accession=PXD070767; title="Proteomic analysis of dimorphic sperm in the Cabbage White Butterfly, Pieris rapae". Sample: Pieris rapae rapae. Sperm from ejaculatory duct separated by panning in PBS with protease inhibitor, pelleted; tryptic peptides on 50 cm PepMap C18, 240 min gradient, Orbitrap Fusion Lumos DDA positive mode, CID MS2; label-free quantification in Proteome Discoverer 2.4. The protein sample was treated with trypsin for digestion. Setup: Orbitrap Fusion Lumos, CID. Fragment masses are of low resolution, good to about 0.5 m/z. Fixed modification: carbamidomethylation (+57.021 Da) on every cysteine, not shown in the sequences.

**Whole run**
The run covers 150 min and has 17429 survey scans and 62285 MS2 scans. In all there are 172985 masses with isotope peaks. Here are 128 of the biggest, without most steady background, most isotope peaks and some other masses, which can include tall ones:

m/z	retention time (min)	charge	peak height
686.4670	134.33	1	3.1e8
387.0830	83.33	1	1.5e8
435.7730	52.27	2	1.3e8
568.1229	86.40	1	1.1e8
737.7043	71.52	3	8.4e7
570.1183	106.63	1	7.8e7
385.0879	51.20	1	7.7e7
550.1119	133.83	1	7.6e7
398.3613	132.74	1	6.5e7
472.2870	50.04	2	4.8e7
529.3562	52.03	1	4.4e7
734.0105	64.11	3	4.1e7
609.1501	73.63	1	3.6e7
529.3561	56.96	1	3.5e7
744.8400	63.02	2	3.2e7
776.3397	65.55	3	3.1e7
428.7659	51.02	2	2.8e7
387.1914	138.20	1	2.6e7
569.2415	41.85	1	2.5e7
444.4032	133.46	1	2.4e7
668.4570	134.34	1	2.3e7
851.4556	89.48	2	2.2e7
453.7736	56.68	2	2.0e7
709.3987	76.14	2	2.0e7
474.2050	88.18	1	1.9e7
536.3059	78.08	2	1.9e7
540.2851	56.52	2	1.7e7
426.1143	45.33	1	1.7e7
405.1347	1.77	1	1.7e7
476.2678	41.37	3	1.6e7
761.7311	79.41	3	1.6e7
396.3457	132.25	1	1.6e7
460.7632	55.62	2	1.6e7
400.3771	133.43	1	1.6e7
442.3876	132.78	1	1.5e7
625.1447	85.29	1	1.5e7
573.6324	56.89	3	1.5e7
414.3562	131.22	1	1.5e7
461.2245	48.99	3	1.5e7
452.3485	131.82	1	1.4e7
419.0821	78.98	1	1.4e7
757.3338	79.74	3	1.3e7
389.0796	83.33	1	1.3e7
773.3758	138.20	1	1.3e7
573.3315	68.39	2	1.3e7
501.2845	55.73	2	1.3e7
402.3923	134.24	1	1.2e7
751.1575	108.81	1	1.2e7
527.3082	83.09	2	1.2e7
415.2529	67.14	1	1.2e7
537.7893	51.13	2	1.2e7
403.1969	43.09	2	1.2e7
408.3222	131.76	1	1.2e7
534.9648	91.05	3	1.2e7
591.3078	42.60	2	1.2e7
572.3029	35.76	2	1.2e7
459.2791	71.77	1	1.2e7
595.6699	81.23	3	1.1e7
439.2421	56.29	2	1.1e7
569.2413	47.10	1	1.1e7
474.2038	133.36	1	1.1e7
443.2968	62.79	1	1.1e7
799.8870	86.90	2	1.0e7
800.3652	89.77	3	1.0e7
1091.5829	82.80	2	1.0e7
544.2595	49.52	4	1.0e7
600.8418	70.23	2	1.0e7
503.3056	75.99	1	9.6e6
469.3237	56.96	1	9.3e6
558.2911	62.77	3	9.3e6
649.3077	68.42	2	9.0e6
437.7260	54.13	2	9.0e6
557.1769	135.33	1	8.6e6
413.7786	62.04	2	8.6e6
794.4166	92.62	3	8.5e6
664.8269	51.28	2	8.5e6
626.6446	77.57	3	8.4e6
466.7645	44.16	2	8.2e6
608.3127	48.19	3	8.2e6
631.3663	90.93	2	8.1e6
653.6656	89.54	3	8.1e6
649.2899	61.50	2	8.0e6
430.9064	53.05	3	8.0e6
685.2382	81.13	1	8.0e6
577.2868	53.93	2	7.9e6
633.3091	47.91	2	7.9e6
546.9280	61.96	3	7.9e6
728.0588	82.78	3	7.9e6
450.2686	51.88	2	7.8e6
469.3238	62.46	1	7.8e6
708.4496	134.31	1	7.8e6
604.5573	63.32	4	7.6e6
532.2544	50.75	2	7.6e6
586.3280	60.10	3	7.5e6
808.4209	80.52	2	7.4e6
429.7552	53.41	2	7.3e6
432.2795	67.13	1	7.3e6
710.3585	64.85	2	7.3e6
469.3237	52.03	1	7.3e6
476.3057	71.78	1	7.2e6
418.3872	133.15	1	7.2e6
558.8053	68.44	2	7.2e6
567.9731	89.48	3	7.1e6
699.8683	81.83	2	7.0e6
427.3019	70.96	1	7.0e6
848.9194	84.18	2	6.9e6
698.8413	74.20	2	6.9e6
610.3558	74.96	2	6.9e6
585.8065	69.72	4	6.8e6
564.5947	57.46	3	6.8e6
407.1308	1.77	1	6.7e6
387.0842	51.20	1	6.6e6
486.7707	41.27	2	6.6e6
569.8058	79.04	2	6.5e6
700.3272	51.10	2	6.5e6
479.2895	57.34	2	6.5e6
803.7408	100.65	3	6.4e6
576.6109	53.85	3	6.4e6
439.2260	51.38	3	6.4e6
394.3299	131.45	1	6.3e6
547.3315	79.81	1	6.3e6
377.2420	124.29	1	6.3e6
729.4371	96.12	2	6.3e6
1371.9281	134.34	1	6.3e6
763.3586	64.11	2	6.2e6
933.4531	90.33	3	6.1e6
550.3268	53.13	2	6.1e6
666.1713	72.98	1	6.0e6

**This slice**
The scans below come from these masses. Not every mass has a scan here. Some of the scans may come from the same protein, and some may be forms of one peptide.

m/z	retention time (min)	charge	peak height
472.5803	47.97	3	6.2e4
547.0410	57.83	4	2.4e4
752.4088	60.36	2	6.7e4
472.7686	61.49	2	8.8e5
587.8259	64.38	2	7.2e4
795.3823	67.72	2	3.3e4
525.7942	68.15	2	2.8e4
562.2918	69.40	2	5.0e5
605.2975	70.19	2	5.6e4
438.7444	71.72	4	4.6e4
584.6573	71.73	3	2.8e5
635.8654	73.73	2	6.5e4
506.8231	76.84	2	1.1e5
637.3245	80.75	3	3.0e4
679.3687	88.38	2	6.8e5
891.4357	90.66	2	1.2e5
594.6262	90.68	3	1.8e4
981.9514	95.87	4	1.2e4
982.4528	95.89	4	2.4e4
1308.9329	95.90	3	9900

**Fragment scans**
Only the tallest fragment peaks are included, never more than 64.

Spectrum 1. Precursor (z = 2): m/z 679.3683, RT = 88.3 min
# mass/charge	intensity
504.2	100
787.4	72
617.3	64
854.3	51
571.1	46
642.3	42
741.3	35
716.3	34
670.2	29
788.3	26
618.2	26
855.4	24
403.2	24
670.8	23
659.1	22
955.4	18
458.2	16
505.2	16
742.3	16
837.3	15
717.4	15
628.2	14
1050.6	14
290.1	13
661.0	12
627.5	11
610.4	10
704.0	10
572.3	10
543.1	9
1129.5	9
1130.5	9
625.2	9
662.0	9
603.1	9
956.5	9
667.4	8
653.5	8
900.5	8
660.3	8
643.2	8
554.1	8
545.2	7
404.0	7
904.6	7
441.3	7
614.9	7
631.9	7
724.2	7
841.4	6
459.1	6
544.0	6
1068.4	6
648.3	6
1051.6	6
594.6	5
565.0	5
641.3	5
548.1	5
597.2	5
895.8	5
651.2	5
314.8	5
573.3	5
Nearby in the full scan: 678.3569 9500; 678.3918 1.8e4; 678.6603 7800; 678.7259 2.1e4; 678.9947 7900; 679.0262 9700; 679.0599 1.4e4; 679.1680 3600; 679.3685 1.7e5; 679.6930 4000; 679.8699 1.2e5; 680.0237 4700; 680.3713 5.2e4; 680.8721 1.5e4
Peak assignments: 290.1 [y2]; 403.2 [y3]; 504.2 [y4]; 617.3 [y5]; 716.3 [y6]; 787.4 [y7]; 900.5 [y8]; 1129.5 [y10]; 458.2 [b4]; 571.1 [b5]; 642.3 [b6]; 741.3 [b7]; 854.3 [b8]; 955.4 [b9]; 1068.4 [b10]; 554.1 [b5-NH3]; 625.2 [b6-NH3]; 724.2 [b7-NH3]; 837.3 [b8-NH3]; 1050.6 [b10-H2O]; 543.1 [a5]; 670.2 [precursor-H2O^2+]; 404.0 [y3 iso1]; 459.1 [b4 iso1]; 505.2 [y4 iso1]; 618.2 [y5 iso1]; 643.2 [b6 iso1]; 717.4 [y6 iso1]; 742.3 [b7 iso1]; 788.3 [y7 iso1]; 855.4 [b8 iso1]; 956.5 [b9 iso1]
Matches:
  DINDIAVLTLDR - firm

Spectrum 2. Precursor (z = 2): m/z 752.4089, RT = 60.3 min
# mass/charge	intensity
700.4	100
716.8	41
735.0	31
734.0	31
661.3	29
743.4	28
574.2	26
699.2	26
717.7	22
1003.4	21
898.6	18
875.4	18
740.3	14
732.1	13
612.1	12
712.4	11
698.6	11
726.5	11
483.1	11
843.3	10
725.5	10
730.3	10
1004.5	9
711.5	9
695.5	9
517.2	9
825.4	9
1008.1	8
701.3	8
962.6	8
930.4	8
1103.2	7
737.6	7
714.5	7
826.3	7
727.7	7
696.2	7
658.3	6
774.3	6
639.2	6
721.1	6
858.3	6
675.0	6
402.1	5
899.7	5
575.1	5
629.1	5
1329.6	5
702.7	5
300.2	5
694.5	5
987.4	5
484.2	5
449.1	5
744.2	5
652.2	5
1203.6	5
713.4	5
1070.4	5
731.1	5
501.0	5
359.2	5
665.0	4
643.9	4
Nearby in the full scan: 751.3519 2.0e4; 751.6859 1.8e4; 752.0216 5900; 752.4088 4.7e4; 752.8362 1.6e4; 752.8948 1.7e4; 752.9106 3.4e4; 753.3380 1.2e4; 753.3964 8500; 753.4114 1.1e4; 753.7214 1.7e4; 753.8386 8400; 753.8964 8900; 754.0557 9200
Peak assignments: 359.2 [y3]; 517.2 [y5]; 574.2 [y6]; 661.3 [y7]; 774.3 [y8]; 875.4 [y9]; 1003.4 [y10]; 1203.6 [y12]; 402.1 [b4]; 501.0 [b5]; 629.1 [b6]; 730.3 [b7]; 843.3 [b8]; 930.4 [b9]; 987.4 [b10]; 1329.6 [b14]; 858.3 [y9-NH3]; 483.1 [b5-H2O]; 612.1 [b6-NH3]; 825.4 [b8-H2O]; 1070.4 [b11-H2O]; 743.4 [precursor-H2O^2+]; 575.1 [y6 iso1]; 731.1 [b7 iso1]; 1004.5 [y10 iso1]
Matches:
  SNVTVQTLSGTGALR - firm

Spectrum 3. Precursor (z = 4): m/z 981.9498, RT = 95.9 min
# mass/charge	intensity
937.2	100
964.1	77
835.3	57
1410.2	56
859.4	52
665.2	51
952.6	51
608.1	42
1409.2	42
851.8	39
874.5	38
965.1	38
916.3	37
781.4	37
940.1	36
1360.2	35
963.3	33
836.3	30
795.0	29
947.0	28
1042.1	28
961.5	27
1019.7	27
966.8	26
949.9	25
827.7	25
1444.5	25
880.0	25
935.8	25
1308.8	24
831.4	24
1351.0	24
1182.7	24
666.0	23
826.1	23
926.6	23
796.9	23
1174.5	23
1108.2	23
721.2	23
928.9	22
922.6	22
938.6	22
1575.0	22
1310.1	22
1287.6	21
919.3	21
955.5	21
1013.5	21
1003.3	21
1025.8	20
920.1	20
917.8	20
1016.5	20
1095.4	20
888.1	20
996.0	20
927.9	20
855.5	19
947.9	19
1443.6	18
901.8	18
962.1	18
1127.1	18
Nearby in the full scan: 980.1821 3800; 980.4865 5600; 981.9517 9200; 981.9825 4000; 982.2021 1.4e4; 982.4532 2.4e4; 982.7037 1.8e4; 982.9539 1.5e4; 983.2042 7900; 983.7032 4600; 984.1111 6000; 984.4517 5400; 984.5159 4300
Peak assignments: 608.1 [y5]; 665.2 [y6]; 835.3 [y8]; 831.4 [y16^2+]; 962.1 [b10]; 721.2 [b15^2+]; 795.0 [b16^2+]; 859.4 [b17^2+]; 1310.1 [b26^2+]; 1409.2 [b28^2+]; 1003.3 [y9-H2O]; 888.1 [b9-NH3]; 1042.1 [b21-H2O^2+]; 1443.6 [b29-H2O^2+]; 836.3 [y8 iso1]
Matches:
  GKDGCQGDSGGPLLVFEPDGNYVQAGVVSWGIGCADSR - good

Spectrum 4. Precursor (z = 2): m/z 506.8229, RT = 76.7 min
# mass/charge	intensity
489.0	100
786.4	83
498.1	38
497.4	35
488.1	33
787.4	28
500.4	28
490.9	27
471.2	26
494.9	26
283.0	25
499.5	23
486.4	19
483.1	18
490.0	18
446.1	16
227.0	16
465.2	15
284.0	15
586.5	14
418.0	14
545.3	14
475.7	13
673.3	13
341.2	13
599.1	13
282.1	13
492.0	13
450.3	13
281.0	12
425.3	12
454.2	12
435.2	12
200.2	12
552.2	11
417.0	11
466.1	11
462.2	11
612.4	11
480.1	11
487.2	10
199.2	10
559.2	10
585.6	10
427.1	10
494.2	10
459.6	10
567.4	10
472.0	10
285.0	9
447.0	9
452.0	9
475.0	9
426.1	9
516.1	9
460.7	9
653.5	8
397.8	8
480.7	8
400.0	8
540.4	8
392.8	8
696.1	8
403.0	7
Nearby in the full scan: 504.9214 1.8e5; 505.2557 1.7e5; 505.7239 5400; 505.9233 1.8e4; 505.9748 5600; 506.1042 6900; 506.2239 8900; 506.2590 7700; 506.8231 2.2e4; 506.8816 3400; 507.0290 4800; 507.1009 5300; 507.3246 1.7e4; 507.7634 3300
Peak assignments: 446.1 [y4]; 559.2 [y5]; 786.4 [y7]; 227.0 [b2]; 341.2 [b3]; 454.2 [b4]; 567.4 [b5]; 199.2 [a2]; 498.1 [precursor-H2O^2+]; 787.4 [y7 iso1]
Matches:
  LINLLIADK - good

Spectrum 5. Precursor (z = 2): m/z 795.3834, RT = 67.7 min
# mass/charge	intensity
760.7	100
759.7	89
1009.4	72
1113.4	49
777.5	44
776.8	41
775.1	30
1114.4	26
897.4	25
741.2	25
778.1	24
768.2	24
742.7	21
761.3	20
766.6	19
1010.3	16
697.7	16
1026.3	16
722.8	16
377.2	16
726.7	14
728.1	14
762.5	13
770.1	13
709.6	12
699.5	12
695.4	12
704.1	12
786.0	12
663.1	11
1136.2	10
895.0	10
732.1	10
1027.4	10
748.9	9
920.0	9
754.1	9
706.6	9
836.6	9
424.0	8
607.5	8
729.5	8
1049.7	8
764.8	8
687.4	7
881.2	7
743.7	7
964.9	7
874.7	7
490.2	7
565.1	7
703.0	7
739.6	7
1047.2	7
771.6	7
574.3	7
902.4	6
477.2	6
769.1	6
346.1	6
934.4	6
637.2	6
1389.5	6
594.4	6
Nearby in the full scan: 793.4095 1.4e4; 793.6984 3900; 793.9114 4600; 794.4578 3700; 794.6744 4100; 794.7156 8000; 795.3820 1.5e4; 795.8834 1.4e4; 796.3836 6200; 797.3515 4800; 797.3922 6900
Peak assignments: 377.2 [y3]; 490.2 [y4]; 768.2 [y6]; 897.4 [y7]; 1026.3 [y8]; 1113.4 [y9]; 1389.5 [y11]; 695.4 [y11^2+]; 477.2 [b4]; 1009.4 [y8-NH3]; 346.1 [b3-H2O]; 769.1 [y6 iso1]; 1010.3 [y8-NH3 iso1]; 1027.4 [y8 iso1]; 1114.4 [y9 iso1]
Matches:
  LSYISEEYDITEK - firm

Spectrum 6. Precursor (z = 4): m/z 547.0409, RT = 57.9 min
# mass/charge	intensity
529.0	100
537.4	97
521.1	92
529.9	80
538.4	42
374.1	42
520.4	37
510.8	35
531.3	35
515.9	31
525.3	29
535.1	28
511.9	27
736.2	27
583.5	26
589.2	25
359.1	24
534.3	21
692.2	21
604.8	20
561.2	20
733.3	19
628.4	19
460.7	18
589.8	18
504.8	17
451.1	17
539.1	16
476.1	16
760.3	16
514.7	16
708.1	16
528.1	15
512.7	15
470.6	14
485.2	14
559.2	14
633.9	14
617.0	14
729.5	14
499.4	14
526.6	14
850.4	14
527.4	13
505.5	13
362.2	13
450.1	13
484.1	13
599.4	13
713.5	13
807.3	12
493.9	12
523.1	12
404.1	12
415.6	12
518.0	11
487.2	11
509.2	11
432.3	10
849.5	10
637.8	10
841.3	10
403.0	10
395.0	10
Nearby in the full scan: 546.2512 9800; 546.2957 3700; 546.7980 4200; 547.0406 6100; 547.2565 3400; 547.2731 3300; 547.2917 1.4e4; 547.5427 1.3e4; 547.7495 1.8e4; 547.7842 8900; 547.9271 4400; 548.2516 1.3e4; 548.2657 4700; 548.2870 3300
Peak assignments: nothing assigned
Matches: no confident match

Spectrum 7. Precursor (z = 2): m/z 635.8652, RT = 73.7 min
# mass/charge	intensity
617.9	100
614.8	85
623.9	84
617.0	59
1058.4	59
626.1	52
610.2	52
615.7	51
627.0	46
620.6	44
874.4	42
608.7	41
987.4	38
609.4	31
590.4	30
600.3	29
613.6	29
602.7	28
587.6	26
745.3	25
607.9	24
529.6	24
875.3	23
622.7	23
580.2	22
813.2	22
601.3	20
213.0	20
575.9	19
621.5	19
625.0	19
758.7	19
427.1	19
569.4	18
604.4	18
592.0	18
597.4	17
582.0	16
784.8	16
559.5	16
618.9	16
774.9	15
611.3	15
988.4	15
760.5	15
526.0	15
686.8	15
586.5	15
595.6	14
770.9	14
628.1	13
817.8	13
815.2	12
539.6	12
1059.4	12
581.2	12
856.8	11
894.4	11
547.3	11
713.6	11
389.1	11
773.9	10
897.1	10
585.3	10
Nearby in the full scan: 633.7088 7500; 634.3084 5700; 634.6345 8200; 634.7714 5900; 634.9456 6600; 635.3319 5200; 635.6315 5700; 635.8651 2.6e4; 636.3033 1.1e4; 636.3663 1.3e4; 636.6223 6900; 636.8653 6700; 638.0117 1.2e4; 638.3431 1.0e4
Peak assignments: 389.1 [y3]; 745.3 [y6]; 874.4 [y7]; 987.4 [y8]; 1058.4 [y9]; 586.5 [y10^2+]; 213.0 [b2]; 875.3 [y7 iso1]; 988.4 [y8 iso1]; 1059.4 [y9 iso1]
Matches:
  VLALENEILEK - firm

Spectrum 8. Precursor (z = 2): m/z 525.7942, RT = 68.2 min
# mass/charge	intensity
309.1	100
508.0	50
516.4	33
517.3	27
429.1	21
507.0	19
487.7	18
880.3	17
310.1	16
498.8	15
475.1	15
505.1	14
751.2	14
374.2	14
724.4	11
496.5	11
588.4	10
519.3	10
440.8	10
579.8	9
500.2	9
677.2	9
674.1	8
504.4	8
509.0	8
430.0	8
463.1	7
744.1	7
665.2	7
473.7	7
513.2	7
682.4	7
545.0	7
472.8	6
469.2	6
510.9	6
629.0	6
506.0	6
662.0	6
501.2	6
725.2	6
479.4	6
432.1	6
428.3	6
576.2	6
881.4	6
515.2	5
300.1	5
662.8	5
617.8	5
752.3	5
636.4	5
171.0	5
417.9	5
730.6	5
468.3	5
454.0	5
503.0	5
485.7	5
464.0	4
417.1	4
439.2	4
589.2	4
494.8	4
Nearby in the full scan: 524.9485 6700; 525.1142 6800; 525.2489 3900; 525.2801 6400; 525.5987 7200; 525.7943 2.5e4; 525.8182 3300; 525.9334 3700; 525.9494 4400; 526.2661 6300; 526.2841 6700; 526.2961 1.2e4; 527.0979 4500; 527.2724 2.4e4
Peak assignments: 374.2 [y3]; 475.1 [y4]; 588.4 [y5]; 751.2 [y6]; 880.3 [y7]; 440.8 [y7^2+]; 171.0 [b2]; 300.1 [b3]; 463.1 [b4]; 576.2 [b5]; 677.2 [b6]; 516.4 [precursor-H2O^2+]; 589.2 [y5 iso1]; 752.3 [y6 iso1]; 881.4 [y7 iso1]
Matches:
  GLEYLTNLK - firm

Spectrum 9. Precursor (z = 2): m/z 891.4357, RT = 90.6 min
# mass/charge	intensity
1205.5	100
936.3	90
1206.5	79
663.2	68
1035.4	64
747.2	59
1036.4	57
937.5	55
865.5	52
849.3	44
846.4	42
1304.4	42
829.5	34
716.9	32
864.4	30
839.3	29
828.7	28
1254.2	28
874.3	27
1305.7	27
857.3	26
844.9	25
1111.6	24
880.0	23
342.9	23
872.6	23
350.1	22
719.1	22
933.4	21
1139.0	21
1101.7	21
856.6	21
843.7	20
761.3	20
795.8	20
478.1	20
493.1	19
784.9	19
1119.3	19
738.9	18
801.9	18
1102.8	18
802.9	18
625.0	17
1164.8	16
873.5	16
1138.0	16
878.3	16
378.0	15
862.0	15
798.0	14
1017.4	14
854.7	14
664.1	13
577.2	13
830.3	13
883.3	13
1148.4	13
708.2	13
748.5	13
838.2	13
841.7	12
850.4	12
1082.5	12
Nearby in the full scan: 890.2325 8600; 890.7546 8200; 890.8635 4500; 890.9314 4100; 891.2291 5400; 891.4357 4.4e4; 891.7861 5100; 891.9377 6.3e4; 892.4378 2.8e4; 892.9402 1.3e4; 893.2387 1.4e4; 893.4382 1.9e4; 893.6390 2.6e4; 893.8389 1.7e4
Peak assignments: 378.0 [y3]; 493.1 [y4]; 663.2 [y6]; 849.3 [y7]; 936.3 [y8]; 1035.4 [y9]; 1148.4 [y10]; 1205.5 [y11]; 1304.4 [y12]; 716.9 [y13^2+]; 350.1 [b2]; 478.1 [b3]; 577.2 [b4]; 747.2 [b6]; 846.4 [b7]; 933.4 [b8]; 1119.3 [b9]; 1017.4 [y9-H2O]; 664.1 [y6 iso1]; 850.4 [y7 iso1]; 937.5 [y8 iso1]; 1206.5 [y11 iso1]
Matches:
  WYQVGIVSWGIDCAK - firm

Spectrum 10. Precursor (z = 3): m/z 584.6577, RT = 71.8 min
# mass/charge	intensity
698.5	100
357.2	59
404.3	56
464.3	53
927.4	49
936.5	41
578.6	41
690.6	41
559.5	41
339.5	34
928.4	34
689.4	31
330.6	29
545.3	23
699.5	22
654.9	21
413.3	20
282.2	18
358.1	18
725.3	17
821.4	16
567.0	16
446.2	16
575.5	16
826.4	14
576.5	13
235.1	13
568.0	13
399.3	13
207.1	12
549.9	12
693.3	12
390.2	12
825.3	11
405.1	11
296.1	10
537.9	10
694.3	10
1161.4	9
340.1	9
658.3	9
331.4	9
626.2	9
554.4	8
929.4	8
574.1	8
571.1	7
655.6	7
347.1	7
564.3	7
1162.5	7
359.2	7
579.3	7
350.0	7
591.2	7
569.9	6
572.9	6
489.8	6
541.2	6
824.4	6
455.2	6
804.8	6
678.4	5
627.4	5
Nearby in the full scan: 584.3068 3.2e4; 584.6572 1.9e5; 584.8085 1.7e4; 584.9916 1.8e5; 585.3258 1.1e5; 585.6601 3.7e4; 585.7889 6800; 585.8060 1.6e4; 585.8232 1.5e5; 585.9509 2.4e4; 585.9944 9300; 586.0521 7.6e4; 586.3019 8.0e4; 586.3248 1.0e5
Peak assignments: 927.4 [y8]; 464.3 [y8^2+]; 537.9 [y9^2+]; 698.5 [y12^2+]; 357.2 [b3]; 591.2 [b5]; 296.1 [b5^2+]; 678.4 [b6]; 339.5 [b6^2+]; 825.3 [b7]; 413.3 [b7^2+]; 654.9 [b11^2+]; 690.6 [b12^2+]; 404.3 [b7-H2O^2+ or b10^3+]; 578.6 [precursor-H2O^3+]; 358.1 [b3 iso1]; 928.4 [y8 iso1]
Matches:
  RAEPHSFPWTVAILK - firm

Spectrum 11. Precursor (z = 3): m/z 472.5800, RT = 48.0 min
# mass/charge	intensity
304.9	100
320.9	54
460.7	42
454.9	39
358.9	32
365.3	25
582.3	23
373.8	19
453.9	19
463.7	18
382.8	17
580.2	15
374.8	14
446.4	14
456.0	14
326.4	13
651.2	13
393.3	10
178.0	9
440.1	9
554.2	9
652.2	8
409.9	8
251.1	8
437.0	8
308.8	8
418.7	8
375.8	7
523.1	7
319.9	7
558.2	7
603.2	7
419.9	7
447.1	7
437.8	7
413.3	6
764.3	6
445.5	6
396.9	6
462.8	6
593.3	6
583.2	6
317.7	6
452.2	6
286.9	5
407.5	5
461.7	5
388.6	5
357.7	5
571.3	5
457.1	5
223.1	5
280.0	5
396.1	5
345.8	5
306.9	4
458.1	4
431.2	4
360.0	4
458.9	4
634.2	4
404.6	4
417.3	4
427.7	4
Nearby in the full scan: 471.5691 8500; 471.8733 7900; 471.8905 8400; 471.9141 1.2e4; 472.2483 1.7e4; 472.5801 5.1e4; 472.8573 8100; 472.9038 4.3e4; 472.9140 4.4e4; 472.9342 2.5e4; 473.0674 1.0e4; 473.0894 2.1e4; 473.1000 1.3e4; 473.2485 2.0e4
Peak assignments: 365.3 [y3]; 580.2 [y5]; 651.2 [y6]; 764.3 [y7]; 382.8 [y7^2+]; 326.4 [y6^2+ or b6^2+]
Matches:
  EGHQVTLAQSFAK - tentative

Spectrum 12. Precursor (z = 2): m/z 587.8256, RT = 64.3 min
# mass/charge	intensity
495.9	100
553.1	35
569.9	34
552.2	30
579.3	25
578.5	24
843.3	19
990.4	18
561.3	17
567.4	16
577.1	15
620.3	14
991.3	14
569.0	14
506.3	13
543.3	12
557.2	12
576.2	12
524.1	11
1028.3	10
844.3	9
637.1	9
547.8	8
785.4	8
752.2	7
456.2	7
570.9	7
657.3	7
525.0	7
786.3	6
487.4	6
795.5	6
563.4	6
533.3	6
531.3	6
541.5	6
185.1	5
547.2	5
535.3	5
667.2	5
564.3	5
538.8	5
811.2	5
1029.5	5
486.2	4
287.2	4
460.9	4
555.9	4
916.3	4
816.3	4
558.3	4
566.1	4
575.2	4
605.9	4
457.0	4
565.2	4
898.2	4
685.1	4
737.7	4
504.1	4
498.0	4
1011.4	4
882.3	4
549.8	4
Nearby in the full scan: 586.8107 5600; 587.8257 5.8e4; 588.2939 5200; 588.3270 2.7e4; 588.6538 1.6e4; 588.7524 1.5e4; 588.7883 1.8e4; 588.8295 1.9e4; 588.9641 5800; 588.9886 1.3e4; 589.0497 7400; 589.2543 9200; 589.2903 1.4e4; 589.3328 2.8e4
Peak assignments: 456.2 [y4]; 543.3 [y5]; 657.3 [y6]; 843.3 [y8]; 990.4 [y9]; 495.9 [y9^2+]; 185.1 [b2]; 816.3 [b8]; 1028.3 [b10]; 1011.4 [b10-NH3]; 578.5 [precursor-H2O^2+]; 844.3 [y8 iso1]; 991.3 [y9 iso1]; 1029.5 [b10 iso1]
Matches:
  LAFGENSPVLK - firm

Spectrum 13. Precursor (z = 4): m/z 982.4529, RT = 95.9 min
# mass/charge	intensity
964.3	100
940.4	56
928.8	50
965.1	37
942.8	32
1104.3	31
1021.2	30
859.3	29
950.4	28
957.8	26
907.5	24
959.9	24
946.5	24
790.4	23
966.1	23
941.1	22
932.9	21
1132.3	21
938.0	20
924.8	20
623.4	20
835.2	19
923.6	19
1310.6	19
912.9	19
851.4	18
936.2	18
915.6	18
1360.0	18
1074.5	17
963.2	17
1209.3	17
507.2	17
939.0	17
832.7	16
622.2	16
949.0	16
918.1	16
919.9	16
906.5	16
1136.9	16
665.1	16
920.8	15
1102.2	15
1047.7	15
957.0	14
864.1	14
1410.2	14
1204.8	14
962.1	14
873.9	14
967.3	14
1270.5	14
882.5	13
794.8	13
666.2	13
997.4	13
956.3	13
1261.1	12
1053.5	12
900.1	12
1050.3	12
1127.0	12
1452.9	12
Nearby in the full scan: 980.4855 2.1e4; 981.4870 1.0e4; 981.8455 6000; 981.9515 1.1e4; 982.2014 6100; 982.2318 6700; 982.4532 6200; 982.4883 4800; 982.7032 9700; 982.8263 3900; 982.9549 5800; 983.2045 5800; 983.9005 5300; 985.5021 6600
Peak assignments: 665.1 [y6]; 835.2 [y8]; 1021.2 [y9]; 1104.3 [y21^2+]; 1360.0 [b27^2+]; 1452.9 [b29^2+]
Matches:
  GKDGCQGDSGGPLLVFEPDGNYVQAGVVSWGIGCADSR isolated at M+2 - fair

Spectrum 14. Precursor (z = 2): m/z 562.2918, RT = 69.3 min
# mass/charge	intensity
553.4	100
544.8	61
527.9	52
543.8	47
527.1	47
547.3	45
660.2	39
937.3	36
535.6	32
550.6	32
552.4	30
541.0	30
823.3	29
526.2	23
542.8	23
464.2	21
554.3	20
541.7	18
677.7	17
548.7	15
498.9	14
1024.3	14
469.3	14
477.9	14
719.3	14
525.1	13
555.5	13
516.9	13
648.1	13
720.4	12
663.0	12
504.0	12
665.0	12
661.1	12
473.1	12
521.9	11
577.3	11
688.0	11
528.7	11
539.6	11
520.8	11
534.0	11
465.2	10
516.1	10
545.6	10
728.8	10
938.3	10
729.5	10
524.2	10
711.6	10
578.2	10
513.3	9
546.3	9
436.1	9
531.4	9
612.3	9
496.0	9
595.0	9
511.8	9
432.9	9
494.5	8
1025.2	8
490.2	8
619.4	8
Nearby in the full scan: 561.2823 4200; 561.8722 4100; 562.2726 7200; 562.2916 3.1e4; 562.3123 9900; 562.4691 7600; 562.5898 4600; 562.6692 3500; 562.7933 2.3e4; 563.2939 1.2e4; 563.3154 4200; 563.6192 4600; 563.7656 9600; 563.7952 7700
Peak assignments: 547.3 [y4]; 660.2 [y5]; 823.3 [y6]; 937.3 [y7]; 1024.3 [y8]; 464.2 [b4]; 577.3 [b5]; 553.4 [precursor-H2O^2+]; 661.1 [y5 iso1]; 938.3 [y7 iso1]; 1025.2 [y8 iso1]
Matches:
  VSNYIDWVK - firm

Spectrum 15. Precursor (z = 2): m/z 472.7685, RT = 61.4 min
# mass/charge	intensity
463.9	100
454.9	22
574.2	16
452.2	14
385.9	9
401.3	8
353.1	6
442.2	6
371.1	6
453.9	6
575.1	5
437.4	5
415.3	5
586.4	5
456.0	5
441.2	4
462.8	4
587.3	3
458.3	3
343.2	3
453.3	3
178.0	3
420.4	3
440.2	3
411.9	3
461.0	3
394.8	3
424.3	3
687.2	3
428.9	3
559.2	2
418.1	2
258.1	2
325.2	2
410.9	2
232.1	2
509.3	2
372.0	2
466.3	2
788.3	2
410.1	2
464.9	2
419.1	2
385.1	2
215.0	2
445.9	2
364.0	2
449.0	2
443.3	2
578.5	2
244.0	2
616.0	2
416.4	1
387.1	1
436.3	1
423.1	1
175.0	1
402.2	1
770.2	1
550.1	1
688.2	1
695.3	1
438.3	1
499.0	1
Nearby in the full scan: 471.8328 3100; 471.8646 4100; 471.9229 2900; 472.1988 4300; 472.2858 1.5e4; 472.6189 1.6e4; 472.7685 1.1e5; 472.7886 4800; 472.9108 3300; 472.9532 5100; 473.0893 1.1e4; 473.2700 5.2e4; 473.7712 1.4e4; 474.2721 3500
Peak assignments: 232.1 [y2]; 418.1 [y3]; 574.2 [y5]; 258.1 [b3]; 371.1 [b4]; 401.3 [y3-NH3]; 458.3 [y4-NH3]; 385.9 [y7-H2O^2+]; 452.2 [b5-H2O]; 509.3 [b6-H2O]; 463.9 [precursor-H2O^2+]; 402.2 [y3-NH3 iso1]; 453.3 [b5-H2O iso1]; 575.1 [y5 iso1]
Matches:
  VGTIVGWGR - firm

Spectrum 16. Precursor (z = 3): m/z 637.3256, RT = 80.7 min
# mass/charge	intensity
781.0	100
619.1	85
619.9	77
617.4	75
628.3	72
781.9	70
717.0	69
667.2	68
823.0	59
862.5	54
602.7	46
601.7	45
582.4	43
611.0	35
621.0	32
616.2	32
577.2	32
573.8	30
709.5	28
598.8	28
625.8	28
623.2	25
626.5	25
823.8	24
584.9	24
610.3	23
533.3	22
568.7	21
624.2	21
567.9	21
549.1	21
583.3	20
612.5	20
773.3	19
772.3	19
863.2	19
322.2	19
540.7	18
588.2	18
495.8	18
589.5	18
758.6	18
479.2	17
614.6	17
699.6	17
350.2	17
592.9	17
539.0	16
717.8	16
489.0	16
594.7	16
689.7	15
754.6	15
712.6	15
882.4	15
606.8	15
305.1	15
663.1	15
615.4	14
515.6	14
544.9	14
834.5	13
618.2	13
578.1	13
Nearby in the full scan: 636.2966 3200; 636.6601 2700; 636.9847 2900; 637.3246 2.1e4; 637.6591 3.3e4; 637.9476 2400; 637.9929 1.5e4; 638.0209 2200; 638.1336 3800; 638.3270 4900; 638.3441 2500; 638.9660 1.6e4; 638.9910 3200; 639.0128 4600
Compared with scan 9, the neutral mass is about 128.10 Da heavier. The peaks in common include that scan's b2 and b4. Shifted by that mass, divided by the ion's charge: that scan's y13^2+ to 781.0 (y14^2+ here).
Peak assignments: 582.4 [y10^2+]; 667.2 [y12^2+]; 717.0 [y13^2+]; 781.0 [y14^2+]; 862.5 [y15^2+]; 350.2 [b2]; 577.2 [b4]; 882.4 [b15^2+]; 322.2 [a2]; 578.1 [b4 iso1]
Matches:
  WYQVGIVSWGIDCAKK - firm

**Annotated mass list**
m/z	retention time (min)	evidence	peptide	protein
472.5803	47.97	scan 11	EGHQVTLAQSFAK (uncertain)	Aspartate aminotransferase (A0A9P0X5N4), if the peptide is right
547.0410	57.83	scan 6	no label	-
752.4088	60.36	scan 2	SNVTVQTLSGTGALR	Aspartate aminotransferase (A0A9P0X5N4)
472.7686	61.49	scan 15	VGTIVGWGR	Peptidase S1 domain-containing protein (A0A821Q800)
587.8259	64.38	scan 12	LAFGENSPVLK	Aspartate aminotransferase (A0A9P0X5N4)
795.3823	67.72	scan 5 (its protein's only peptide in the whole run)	LSYISEEYDITEK	Uncharacterized protein (A0A9P0TU22) (rests on one peptide)
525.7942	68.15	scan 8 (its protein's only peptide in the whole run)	GLEYLTNLK	Uncharacterized protein (A0A821P1J8) (rests on one peptide)
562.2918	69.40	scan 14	VSNYIDWVK	Peptidase S1 domain-containing protein (A0A821Q800)
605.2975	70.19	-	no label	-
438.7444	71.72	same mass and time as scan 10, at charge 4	RAEPHSFPWTVAILK	a variant or close relative of Peptidase S1 domain-containing protein (A0A821Q800)
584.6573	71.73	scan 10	RAEPHSFPWTVAILK	a variant or close relative of Peptidase S1 domain-containing protein (A0A821Q800)
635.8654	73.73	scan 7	VLALENEILEK	Cilia- and flagella-associated protein 263 (A0A9P0TGE1)
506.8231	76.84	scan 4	LINLLIADK	Spaetzle domain-containing protein (A0A220K8Q5)
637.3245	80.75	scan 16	WYQVGIVSWGIDCAKK	Peptidase S1 domain-containing protein (A0A821Q800)
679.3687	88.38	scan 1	DINDIAVLTLDR	Peptidase S1 domain-containing protein (A0A821Q800)
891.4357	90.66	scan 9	WYQVGIVSWGIDCAK	Peptidase S1 domain-containing protein (A0A821Q800)
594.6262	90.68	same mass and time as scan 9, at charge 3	WYQVGIVSWGIDCAK	Peptidase S1 domain-containing protein (A0A821Q800)
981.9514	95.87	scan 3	GKDGCQGDSGGPLLVFEPDGNYVQAGVVSWGIGCADSR	Peptidase S1 domain-containing protein (A0A821Q800)
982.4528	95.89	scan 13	GKDGCQGDSGGPLLVFEPDGNYVQAGVVSWGIGCADSR isolated at M+2 (uncertain)	Peptidase S1 domain-containing protein (A0A821Q800), if the peptide is right
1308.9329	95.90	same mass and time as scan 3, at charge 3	GKDGCQGDSGGPLLVFEPDGNYVQAGVVSWGIGCADSR	Peptidase S1 domain-containing protein (A0A821Q800)

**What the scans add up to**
- Scans 1, 3, 9, 10, 14, 15 and 16: 7 peptides of Peptidase S1 domain-containing protein (PMACD_LOCUS4587, A0A821Q800, Pieris macdunnoughi) or of its close relatives. Scan 13 may belong here too.
- Scans 2 and 12: 2 peptides of Aspartate aminotransferase (PIBRA_LOCUS3282, A0A9P0X5N4, Pieris brassicae). These scans cover residues 113-123 and 126-140 of its 431 residues. Scan 11 may belong here too.